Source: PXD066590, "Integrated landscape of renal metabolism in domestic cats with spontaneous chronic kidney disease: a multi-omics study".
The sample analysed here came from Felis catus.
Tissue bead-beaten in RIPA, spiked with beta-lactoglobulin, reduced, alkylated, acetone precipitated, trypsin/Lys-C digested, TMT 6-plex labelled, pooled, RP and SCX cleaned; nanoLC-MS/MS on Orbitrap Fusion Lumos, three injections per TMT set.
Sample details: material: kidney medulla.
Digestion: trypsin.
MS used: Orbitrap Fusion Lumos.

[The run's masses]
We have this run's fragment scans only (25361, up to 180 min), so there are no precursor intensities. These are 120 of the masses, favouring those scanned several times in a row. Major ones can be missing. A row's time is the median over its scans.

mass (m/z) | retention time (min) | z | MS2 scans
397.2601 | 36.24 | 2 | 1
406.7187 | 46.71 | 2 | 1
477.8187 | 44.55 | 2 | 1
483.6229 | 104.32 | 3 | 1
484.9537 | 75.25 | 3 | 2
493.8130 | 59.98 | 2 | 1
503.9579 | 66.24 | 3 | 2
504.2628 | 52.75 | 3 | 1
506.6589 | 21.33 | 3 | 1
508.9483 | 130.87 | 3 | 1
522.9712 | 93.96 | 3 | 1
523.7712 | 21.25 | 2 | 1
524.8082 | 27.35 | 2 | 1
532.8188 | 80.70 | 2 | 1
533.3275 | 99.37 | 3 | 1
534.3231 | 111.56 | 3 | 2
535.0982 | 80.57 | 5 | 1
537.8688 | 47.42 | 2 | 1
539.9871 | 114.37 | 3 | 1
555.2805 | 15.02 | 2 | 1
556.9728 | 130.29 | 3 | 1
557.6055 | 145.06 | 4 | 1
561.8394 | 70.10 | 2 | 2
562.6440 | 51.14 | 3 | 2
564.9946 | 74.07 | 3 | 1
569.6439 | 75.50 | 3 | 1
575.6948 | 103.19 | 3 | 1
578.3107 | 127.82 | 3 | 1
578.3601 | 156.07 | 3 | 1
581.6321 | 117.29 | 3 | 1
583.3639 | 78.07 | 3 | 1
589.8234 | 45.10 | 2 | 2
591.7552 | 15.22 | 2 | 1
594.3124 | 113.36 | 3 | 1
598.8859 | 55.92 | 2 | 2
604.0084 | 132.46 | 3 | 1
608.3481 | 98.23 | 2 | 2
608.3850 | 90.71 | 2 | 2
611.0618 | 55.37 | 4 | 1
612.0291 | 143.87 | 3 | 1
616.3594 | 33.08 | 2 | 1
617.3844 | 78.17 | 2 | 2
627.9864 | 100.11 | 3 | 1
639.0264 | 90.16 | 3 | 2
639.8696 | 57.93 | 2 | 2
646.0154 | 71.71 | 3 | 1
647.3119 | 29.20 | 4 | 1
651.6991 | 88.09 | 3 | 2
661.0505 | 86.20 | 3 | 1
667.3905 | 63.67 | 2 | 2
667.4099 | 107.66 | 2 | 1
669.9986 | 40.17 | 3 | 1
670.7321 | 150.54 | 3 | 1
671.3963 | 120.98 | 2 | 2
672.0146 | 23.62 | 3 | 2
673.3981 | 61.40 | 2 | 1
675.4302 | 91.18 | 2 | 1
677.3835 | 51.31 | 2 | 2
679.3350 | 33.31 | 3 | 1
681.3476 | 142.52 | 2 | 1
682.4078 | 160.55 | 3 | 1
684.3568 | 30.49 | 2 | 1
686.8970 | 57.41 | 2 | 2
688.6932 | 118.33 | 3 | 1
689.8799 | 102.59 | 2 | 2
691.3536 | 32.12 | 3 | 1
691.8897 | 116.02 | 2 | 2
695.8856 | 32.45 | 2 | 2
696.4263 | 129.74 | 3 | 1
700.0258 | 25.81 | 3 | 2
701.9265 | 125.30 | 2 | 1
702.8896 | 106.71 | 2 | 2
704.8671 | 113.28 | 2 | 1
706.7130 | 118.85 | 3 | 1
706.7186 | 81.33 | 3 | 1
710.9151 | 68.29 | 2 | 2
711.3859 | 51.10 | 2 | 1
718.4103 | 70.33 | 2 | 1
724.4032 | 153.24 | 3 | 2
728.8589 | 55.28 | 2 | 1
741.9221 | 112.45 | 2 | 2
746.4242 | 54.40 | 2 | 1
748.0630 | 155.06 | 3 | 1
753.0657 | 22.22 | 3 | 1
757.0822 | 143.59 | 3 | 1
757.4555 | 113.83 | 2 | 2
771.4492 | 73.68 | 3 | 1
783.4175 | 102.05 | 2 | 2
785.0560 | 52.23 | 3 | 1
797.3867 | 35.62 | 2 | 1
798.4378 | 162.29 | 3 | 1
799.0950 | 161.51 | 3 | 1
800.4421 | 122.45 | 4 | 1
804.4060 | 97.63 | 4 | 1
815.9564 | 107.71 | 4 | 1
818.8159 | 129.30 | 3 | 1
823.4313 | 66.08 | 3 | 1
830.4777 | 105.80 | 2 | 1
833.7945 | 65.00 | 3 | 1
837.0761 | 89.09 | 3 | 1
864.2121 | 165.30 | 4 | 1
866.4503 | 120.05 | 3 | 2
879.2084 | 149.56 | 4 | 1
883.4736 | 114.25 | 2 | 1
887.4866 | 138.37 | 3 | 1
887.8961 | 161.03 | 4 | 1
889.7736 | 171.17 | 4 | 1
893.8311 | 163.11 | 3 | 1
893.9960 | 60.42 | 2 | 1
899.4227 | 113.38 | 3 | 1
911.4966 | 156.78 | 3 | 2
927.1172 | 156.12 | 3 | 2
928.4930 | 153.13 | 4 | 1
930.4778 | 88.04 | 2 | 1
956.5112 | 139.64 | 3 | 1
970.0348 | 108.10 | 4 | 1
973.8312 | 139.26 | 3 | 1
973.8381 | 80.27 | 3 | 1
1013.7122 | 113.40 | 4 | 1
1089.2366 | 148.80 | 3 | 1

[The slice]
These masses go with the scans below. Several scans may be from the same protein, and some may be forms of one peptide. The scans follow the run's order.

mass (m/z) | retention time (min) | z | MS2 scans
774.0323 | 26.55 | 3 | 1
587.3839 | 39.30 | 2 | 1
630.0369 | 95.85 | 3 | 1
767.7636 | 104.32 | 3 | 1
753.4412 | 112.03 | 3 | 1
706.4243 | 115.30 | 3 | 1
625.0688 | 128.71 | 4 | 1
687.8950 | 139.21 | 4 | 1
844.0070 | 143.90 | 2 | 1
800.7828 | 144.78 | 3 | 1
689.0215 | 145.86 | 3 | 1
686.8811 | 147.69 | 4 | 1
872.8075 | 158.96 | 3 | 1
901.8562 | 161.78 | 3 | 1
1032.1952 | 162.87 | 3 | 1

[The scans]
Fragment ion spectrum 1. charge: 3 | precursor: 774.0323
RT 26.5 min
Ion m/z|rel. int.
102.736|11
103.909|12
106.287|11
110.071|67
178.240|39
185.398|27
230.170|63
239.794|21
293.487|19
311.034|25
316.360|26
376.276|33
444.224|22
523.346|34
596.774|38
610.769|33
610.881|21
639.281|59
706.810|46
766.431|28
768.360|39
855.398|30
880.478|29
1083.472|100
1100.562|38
Top candidate: (+229.16)-AYSSC(+57.02)GGGNHGYNNEFK(+229.16)
Chance of being right: 99%
Marked peaks: H immonium (110.071), tag ion (230.170), y1 (376.276), y2 (523.346), b10(2+) (610.769), b11(2+) (639.281), y4 (766.431), precursor-NH3(3+) (768.360), b6 (855.398), y5 (880.478), b9 (1083.472), y7 (1100.562)

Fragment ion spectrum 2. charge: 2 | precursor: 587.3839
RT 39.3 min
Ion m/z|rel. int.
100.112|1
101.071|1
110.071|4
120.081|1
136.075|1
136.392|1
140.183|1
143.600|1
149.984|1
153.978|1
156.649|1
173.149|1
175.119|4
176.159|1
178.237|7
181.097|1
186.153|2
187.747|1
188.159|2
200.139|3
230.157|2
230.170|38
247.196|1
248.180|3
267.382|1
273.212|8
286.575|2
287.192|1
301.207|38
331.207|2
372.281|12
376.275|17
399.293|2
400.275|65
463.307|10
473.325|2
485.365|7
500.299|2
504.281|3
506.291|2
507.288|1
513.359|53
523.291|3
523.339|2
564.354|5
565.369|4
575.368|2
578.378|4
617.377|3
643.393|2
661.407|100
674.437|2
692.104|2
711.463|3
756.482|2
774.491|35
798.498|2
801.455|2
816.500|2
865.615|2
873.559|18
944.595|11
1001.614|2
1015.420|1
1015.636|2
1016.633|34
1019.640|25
Top candidate: (+229.16)-AVLPTSK(+229.16)
Chance of being right: 99%
Marked peaks: tag ion (230.170), a1 (273.212), b1 (301.207), y4(2+) (331.207), a2 (372.281), y1 (376.275), b2 (400.275), y2 (463.307), a3 (485.365), b3 (513.359), y3 (564.354), precursor-H2O(2+) (578.378), y4-H2O (643.393), y4 (661.407), b5 (711.463), y5-H2O (756.482), y5 (774.491), b6 (798.498), y6 (873.559)

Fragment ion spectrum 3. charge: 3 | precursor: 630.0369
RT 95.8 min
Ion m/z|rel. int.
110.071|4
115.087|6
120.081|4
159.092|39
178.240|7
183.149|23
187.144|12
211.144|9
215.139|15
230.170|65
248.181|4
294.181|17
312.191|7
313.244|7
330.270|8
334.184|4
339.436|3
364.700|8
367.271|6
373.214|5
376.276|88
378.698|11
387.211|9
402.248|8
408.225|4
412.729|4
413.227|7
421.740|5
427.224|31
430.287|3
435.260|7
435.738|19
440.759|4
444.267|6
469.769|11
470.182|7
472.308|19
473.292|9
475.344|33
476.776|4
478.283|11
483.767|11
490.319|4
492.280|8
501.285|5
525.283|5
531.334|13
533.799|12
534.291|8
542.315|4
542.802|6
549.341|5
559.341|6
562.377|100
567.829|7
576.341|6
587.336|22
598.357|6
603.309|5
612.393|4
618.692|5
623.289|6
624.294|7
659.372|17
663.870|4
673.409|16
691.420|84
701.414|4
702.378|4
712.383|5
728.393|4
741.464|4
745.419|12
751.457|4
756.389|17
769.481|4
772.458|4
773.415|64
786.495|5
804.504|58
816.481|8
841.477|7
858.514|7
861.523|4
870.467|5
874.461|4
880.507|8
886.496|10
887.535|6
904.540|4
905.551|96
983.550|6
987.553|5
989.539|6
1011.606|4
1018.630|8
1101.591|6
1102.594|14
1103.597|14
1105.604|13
Top candidate: WDK(+229.16)NPLTLESVK(+229.16)
Chance of being right: 99%
Marked peaks: W immonium (159.092), internal-PL-CO (183.149), internal-LT-CO (187.144), internal-PL (211.144), internal-LT (215.139), tag ion (230.170), internal-PLT-H2O (294.181), internal-PLT (312.191), y1 (376.276), b4-NH3(2+) (378.698), b4(2+) (387.211), b5-NH3(2+) (427.224), b5(2+) (435.738), internal-K(+229.16)N (472.308), internal-DK(+229.16) (473.292), y2 (475.344), b6-NH3(2+) (483.767), b6(2+) (492.280), b7-H2O(2+) (533.799), b7-NH3(2+) (534.291), b7(2+) (542.802), y8-H2O(2+) (549.341), y3 (562.377), internal-DK(+229.16)N (587.336), b3 (659.372), b9(2+) (663.870), y4-H2O (673.409), y4 (691.420), a4 (745.419), b4-NH3 (756.389), b4 (773.415), y5-H2O (786.495), y5 (804.504), b5 (870.467), y6-H2O (887.535), y6 (905.551), b6 (983.550), y7 (1018.630)

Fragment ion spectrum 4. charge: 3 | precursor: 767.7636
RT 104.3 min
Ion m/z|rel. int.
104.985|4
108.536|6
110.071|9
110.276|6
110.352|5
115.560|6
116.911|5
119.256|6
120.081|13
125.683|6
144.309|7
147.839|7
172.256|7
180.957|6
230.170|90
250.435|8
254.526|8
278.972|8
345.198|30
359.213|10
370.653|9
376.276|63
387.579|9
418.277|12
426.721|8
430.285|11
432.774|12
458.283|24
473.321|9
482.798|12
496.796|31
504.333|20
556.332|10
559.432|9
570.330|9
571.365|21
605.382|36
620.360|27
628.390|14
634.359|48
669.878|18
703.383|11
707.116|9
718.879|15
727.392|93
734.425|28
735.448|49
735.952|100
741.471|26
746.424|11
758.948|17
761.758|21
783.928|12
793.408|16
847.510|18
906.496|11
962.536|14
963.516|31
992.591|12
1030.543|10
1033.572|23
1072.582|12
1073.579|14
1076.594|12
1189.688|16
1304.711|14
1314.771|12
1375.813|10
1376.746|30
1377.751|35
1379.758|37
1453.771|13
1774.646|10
Top candidate: (+229.16)-K(+229.16)FEEFQADLETQK(+229.16) via the M+1 peak
Chance of being right: 99%
Marked peaks: F immonium (120.081), tag ion (230.170), y1 (376.276), b4(2+) (496.796), y2 (504.333), a1 (559.432), b5(2+) (570.330), y3 (605.382), b6(2+) (634.359), b7(2+) (669.878), b8-NH3(2+) (718.879), b8(2+) (727.392), y4 (734.425), precursor-NH3(3+) (761.758), b9(2+) (783.928), y5 (847.510), y6 (962.536), b4 (992.591), y7 (1033.572), b8 (1453.771)

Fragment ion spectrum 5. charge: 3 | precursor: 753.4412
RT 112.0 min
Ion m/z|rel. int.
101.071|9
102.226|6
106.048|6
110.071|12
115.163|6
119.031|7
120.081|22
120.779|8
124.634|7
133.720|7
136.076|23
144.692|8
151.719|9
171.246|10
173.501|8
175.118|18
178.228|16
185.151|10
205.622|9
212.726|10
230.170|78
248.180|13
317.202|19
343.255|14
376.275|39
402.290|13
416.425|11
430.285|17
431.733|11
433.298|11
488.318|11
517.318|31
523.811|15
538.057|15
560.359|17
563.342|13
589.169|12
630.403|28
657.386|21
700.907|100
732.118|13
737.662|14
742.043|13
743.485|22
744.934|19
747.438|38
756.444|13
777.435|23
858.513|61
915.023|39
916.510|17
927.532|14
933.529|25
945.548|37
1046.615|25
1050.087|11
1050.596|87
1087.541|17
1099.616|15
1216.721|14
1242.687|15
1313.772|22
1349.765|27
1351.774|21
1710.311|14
Top candidate: (+229.16)-SISIIDSPGILSGEK(+229.16)QR
Chance of being right: 99%
Marked peaks: Q immonium (101.071), y1 (175.118), tag ion (230.170), b1 (317.202), a2 (402.290), b2 (430.285), b3 (517.318), y7(2+) (523.811), b4 (630.403), y10(2+) (657.386), y11(2+) (700.907), b5 (743.485), precursor-H2O(3+) (747.438), b6 (858.513), y15(2+) (915.023), y6-NH3 (916.510), b7-H2O (927.532), y6 (933.529), b7 (945.548), y7 (1046.615), b9 (1099.616), y9 (1216.721), y10 (1313.772)

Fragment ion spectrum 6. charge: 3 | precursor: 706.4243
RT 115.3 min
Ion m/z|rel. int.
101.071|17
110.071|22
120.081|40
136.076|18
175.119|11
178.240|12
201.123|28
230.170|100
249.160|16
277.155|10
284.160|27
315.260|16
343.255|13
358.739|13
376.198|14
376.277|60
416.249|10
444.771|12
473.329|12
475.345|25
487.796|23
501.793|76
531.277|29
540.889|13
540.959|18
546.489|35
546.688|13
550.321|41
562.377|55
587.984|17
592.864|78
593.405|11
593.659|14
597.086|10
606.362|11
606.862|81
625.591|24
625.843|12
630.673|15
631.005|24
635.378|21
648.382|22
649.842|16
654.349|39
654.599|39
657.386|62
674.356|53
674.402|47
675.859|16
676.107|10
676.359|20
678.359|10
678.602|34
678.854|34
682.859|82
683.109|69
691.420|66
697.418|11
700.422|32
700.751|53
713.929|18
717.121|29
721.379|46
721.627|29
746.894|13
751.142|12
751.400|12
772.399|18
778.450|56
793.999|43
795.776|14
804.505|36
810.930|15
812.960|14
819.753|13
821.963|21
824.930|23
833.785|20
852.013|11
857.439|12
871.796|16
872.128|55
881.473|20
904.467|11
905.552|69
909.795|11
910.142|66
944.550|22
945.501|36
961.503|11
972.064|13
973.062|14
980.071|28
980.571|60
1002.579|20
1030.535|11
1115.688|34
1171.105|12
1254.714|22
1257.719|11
Relative to scan 3, this peptide measures about 229.16 Da heavier. Recurring here: scan 3's y1, y2, y3, y4, y5 and y6. Moved by the same mass, divided by the ion's charge: that scan's b4 to 1002.579, b4(2+) to 501.793, b5(2+) to 550.321, b6(2+) to 606.862, b7(2+) to 657.386.
Top candidate: (+229.16)-WDK(+229.16)NPLTLESVK(+229.16)
Chance of being right: 99%
Marked peaks: tag ion (230.170), y1 (376.277), b1 (416.249), b3(2+) (444.771), y2 (475.345), b4(2+) (501.793), b2 (531.277), b5(2+) (550.321), y3 (562.377), y9-H2O(2+) (606.362), b6(2+) (606.862), b7-H2O(2+) (648.382), b7(2+) (657.386), y4 (691.420), precursor-H2O(3+) (700.422), precursor-NH3(3+) (700.751), b8(2+) (713.929), b9(2+) (778.450), y10(2+) (793.999), y5 (804.505), b10-H2O(2+) (812.960), b10(2+) (821.963), y6 (905.552), b4 (1002.579), y8 (1115.688)

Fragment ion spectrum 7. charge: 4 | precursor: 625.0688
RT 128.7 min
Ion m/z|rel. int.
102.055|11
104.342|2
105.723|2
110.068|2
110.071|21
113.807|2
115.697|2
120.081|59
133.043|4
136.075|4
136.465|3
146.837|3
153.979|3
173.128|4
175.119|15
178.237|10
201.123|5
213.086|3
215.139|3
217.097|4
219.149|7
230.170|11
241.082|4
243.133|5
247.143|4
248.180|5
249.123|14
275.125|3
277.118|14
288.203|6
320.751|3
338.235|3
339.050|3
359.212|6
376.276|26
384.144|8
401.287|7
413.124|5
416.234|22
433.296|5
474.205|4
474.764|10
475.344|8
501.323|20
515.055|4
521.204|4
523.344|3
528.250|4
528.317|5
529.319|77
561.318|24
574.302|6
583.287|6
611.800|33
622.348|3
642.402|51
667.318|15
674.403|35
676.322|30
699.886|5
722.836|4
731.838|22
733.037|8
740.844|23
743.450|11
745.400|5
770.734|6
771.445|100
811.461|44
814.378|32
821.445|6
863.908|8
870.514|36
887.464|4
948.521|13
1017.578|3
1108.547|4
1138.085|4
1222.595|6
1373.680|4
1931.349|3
Top candidate: no peptide assigned

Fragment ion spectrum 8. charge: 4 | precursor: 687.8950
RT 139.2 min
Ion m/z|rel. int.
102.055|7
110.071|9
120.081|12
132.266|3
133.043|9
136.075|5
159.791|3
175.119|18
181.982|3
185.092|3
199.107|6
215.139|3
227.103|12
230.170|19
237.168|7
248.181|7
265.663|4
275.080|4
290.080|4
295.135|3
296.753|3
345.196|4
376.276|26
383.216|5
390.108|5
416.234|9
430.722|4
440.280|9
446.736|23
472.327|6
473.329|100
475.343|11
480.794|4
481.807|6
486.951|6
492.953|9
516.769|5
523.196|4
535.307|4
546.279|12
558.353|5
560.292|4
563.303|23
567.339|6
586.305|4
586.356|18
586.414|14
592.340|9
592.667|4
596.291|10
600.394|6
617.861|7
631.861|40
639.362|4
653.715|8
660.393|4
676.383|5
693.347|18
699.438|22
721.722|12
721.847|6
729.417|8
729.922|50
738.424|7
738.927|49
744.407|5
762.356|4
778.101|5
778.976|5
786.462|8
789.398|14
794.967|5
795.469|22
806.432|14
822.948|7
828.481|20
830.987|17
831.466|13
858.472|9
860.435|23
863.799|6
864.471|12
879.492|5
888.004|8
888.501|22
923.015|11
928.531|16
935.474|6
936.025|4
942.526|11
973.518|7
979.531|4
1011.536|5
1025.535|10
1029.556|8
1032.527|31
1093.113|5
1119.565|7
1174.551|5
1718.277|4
Top candidate: (+229.16)-K(+229.16)FLDGNELTLADC(+57.02)NLLPK(+229.16)
Chance of being right: 99%
Marked peaks: E immonium (102.055), F immonium (120.081), C(cam) immonium (133.043), tag ion (230.170), y2(2+) (237.168), y1 (376.276), internal-DC(+57.02)N (390.108), y2 (473.329), b4(2+) (481.807), b6(2+) (567.339), y3 (586.414), b7(2+) (631.861), b9-H2O(2+) (729.922), b9(2+) (738.927), b10-H2O(2+) (786.462), b10(2+) (795.469), b11(2+) (830.987), b12-H2O(2+) (879.492), b12(2+) (888.501), b14(2+) (1025.535)
Probable second peptide in the scan: (+229.16)-LGWLENSPELFYAHR, 3+, precursor 687.70. Ions: y1 (175.119), y3 (383.216), y4 (546.279), b3 (586.356), y5 (693.347), b4 (699.438), y6 (806.432), b5 (828.481), y7 (935.474), b6 (942.526), b7 (1029.556), y8 (1032.527), y9 (1119.565)

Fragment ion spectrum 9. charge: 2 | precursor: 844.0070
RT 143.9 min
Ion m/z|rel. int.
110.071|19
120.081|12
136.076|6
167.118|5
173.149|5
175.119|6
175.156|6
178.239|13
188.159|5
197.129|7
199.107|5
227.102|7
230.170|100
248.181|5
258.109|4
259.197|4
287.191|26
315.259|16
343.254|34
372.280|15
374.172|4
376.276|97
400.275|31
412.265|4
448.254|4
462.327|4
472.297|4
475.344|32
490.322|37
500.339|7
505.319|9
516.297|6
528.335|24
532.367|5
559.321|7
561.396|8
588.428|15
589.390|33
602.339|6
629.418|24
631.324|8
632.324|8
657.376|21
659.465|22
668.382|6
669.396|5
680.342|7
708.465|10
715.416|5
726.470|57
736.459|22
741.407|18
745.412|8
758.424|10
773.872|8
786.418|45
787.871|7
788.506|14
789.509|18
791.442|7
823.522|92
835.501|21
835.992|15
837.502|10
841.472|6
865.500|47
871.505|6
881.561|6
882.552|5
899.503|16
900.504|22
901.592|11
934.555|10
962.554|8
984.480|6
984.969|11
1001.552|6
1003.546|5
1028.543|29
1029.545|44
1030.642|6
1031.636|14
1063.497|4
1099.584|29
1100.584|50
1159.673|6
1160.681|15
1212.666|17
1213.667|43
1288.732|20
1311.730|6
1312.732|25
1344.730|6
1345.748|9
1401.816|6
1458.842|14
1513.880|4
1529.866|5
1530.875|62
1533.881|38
Top candidate: (+229.16)-GIQEEIEALVK(+229.16)
Chance of being right: 99%
Marked peaks: tag ion (230.170), a1 (259.197), b1 (287.191), a2 (372.280), y1 (376.276), b2 (400.275), y2 (475.344), a3 (500.339), b3 (528.335), y3 (588.428), b4 (657.376), y4 (659.465), a5 (758.424), b5 (786.418), y5 (788.506), a6 (871.505), b6 (899.503), y6 (901.592), b7 (1028.543), y7 (1030.642), b8 (1099.584), y8 (1159.673), b9 (1212.666), b10 (1311.730)

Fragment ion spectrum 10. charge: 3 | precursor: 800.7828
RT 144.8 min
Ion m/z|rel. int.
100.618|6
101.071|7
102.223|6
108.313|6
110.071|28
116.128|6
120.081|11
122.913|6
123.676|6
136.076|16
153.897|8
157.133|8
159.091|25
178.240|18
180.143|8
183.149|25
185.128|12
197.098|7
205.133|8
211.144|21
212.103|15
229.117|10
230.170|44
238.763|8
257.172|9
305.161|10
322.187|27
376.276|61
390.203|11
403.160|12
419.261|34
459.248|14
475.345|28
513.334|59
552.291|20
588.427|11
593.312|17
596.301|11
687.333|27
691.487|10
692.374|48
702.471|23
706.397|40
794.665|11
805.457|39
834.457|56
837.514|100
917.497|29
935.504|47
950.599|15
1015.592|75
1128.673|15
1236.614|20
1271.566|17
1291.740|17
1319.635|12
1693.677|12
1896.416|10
Top candidate: (+229.16)-AEYLQTWDTLLPNIHK(+229.16)
Chance of being right: 99%
Marked peaks: Q immonium (101.071), H immonium (110.071), Y immonium (136.076), W immonium (159.091), internal-LP-CO (183.149), internal-LP (211.144), internal-PN (212.103), tag ion (230.170), y2(2+) (257.172), y1 (376.276), internal-TWD (403.160), y5(2+) (419.261), y2 (513.334), b3 (593.312), b4 (706.397), b5 (834.457), y5 (837.514), b6-H2O (917.497), b6 (935.504), y6 (950.599), b8 (1236.614)

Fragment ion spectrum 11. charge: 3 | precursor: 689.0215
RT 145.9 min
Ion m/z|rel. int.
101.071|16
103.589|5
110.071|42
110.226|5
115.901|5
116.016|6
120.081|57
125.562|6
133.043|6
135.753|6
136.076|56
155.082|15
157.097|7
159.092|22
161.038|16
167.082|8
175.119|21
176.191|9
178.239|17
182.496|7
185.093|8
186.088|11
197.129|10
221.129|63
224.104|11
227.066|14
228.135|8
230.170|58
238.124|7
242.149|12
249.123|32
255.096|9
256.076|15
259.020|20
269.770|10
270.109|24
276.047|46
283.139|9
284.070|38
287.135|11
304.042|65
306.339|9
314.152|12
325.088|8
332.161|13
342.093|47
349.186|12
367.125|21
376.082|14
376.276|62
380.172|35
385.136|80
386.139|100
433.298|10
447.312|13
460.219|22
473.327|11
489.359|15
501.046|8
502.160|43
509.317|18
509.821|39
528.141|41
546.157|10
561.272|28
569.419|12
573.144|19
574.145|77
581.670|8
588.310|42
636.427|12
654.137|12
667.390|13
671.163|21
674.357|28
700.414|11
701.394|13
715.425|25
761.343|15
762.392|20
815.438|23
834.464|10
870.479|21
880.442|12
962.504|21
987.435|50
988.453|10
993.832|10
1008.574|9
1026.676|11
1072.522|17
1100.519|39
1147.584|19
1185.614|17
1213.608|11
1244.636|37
Top candidate: unknown

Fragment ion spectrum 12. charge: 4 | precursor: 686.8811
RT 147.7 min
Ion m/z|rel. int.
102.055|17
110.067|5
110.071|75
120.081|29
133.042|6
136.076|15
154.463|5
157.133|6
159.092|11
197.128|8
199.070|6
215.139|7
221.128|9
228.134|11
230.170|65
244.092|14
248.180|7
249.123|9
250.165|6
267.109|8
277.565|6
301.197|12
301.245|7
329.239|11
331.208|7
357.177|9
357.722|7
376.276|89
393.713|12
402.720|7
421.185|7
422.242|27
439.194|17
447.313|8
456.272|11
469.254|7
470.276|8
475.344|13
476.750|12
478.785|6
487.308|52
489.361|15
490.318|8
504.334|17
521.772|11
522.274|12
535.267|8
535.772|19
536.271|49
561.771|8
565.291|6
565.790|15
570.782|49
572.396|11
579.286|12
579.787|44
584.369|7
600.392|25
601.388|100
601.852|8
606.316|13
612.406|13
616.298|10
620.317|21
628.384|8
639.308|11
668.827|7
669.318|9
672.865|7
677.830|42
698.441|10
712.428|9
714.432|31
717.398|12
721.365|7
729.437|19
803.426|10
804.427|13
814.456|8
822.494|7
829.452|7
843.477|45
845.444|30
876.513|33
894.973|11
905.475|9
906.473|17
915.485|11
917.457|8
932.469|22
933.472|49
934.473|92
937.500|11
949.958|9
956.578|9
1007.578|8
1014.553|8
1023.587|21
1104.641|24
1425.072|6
Top candidate: K(+229.16)ELNELVSAIEEHFFQPQK(+229.16)
Chance of being right: 98%
Marked peaks: E immonium (102.055), H immonium (110.071), F immonium (120.081), tag ion (230.170), y3(2+) (301.197), internal-ELN (357.177), b4(2+) (357.722), y1 (376.276), b5(2+) (422.242), b6(2+) (478.785), b2 (487.308), y2 (504.334), a3 (572.396), b3 (600.392), y3 (601.388), b4 (714.432), b5 (843.477), y12(2+) (845.444), y5 (876.513), y13(2+) (894.973), y6 (1023.587)

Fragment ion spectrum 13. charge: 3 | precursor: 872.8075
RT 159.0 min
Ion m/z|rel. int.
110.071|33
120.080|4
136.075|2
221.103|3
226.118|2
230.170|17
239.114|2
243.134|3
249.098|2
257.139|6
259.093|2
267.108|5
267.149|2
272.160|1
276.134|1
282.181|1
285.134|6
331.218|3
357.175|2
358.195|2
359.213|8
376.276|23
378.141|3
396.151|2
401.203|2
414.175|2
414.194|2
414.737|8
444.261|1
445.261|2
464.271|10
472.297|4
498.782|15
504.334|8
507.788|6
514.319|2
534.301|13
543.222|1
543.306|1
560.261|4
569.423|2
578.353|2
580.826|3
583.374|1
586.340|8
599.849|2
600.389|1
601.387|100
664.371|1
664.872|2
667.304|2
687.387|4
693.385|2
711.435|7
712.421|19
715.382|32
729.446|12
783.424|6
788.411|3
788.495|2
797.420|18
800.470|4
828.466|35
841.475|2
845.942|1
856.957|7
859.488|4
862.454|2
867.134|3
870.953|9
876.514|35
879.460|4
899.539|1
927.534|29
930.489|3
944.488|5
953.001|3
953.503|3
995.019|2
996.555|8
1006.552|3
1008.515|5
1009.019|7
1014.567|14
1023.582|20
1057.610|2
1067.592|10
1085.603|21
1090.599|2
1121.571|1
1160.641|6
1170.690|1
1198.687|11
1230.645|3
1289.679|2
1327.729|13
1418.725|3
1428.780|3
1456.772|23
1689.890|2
Against scan 12, the neutral mass is about 128.09 Da lighter. Recurring here: that scan's y1, y2, y3, y5 and y6. Shifted by that mass: scan 12's b2 to 359.213 (b1 here), b3 to 472.297 (b2 here), b4 to 586.340 (b3 here), b5 to 715.382 (b4 here).
Top candidate: (+229.16)-ELNELVSAIEEHFFQPQK(+229.16)
Chance of being right: 99%
Marked peaks: H immonium (110.071), F immonium (120.080), internal-QP (226.118), tag ion (230.170), internal-EH-CO (239.114), internal-EL (243.134), internal-EH-H2O (249.098), internal-HF-CO (257.139), internal-EE (259.093), internal-EH (267.108), internal-SAI (272.160), internal-FQ (276.134), internal-HF (285.134), a1 (331.218), internal-LNE (357.175), b1 (359.213), y1 (376.276), internal-EEH-H2O (378.141), internal-EEH (396.151), internal-SAIE (401.203), internal-EHF (414.175), b2 (472.297), y2 (504.334), internal-EEHF (543.222), internal-HFFQ (560.261), y7(2+) (580.826), y3-H2O (583.374), b3 (586.340), y3 (601.387), a4 (687.387), y4-H2O (711.435), y4-NH3 (712.421), b4 (715.382), y4 (729.446), b12-H2O(2+) (788.411), b12(2+) (797.420), a5 (800.470), b5 (828.466), y5-NH3 (859.488), precursor-NH3(3+) (867.134), b13(2+) (870.953), y5 (876.514), a6 (899.539), b6 (927.534), b14(2+) (944.488), b7-H2O (996.555), y6-NH3 (1006.552), b15(2+) (1008.515), b15(2+) 13C (1009.019), b7 (1014.567), y6 (1023.582), a8 (1057.610), b8-H2O (1067.592), b8 (1085.603), y7 (1160.641), a9 (1170.690), b9 (1198.687), y8 (1289.679), b10 (1327.729), y9 (1418.725), a11 (1428.780), b11 (1456.772), y12 (1689.890)
Probable second peptide in the scan: (+229.16)-LLLAGYDDFNC(+57.02)NIWDAMK(+229.16), 3+, precursor 873.11. Ions: b3 (569.423), y3 (578.353), y4 (693.385), y5 (879.460), b8 (1090.599)

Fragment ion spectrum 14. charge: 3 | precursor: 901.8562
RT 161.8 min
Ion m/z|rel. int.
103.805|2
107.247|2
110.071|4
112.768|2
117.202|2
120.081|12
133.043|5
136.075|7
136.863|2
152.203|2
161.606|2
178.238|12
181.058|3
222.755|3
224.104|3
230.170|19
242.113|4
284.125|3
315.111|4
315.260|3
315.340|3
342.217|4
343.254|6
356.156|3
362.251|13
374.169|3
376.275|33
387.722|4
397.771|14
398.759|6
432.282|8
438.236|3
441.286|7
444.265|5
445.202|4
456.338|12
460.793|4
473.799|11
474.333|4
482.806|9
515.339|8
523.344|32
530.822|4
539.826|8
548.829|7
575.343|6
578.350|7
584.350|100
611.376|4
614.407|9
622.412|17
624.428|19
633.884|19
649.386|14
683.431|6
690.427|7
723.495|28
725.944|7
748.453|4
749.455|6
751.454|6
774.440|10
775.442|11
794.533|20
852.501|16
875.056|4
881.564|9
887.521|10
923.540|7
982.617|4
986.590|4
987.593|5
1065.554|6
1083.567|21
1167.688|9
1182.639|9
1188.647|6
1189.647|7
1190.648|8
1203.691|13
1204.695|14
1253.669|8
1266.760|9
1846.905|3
Top candidate: (+229.16)-IIPAVASTNAVIAAVC(+57.02)ATEVFK(+229.16)
Chance of being right: 99%
Marked peaks: F immonium (120.081), C(cam) immonium (133.043), tag ion (230.170), a1 (315.260), b1 (343.254), internal-ASTN (374.169), y1 (376.275), b2 (456.338), y2 (523.344), y3 (622.412), b4 (624.428), b5 (723.495), y4 (751.454), b6 (794.533), y5 (852.501), b7 (881.564), y6 (923.540), b8 (982.617), y7-H2O (1065.554), y7 (1083.567), b10 (1167.688), y8 (1182.639), y9 (1253.669), b11 (1266.760)

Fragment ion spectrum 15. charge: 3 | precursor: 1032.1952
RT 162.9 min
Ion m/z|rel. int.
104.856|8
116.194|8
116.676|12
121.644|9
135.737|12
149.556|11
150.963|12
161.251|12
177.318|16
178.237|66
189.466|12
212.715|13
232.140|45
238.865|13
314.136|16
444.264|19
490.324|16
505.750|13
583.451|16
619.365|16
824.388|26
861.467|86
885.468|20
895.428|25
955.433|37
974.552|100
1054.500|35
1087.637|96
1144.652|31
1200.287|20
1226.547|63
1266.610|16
Top candidate: (+229.16)-LFENQLIGPESIANIGDVMFTGTADGR
Chance of being right: 90%
Marked peaks: y2 (232.140), internal-PES (314.136), b2 (490.324), b3 (619.365), y8 (824.388), b5 (861.467), y9 (955.433), b6 (974.552), y10 (1054.500), b7 (1087.637), b8 (1144.652), y12 (1226.547)

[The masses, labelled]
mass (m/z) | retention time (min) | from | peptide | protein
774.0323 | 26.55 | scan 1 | (+229.16)-AYSSC(+57.02)GGGNHGYNNEFK(+229.16) | ENPP3
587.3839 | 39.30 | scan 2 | (+229.16)-AVLPTSK(+229.16) | PGM2
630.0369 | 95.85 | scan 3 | WDK(+229.16)NPLTLESVK(+229.16) | PGM2
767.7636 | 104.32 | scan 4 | (+229.16)-K(+229.16)FEEFQADLETQK(+229.16) via the M+1 peak | SPTA1
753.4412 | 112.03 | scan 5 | (+229.16)-SISIIDSPGILSGEK(+229.16)QR | EHD4
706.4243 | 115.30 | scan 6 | (+229.16)-WDK(+229.16)NPLTLESVK(+229.16) | PGM2
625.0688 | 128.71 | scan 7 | unlabelled | -
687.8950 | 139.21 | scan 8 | (+229.16)-K(+229.16)FLDGNELTLADC(+57.02)NLLPK(+229.16) | CLIC1
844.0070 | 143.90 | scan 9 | (+229.16)-GIQEEIEALVK(+229.16) | DPYSL2
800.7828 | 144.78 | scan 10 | (+229.16)-AEYLQTWDTLLPNIHK(+229.16) | ENPP3
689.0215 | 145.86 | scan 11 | unlabelled | -
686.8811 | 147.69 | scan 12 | K(+229.16)ELNELVSAIEEHFFQPQK(+229.16) | PGM2
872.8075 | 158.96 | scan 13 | (+229.16)-ELNELVSAIEEHFFQPQK(+229.16) | PGM2
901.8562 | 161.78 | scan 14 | (+229.16)-IIPAVASTNAVIAAVC(+57.02)ATEVFK(+229.16) | UBA3
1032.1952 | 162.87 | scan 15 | (+229.16)-LFENQLIGPESIANIGDVMFTGTADGR | APMAP

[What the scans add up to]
- Scans 1 and 10: 2 peptides of Ectonucleotide pyrophosphatase/phosphodiesterase family member 3 (ENPP3, A0ABI7XG65). These scans cover residues 171-186 and 473-489 of its 874 residues.
- Scans 2, 3, 6, 12 and 13: 4 peptides of Phosphoglucomutase 2 (PGM2, A0ABI7YVM4). These scans cover residues 25-36, 534-540 and 586-604 of its 612 residues.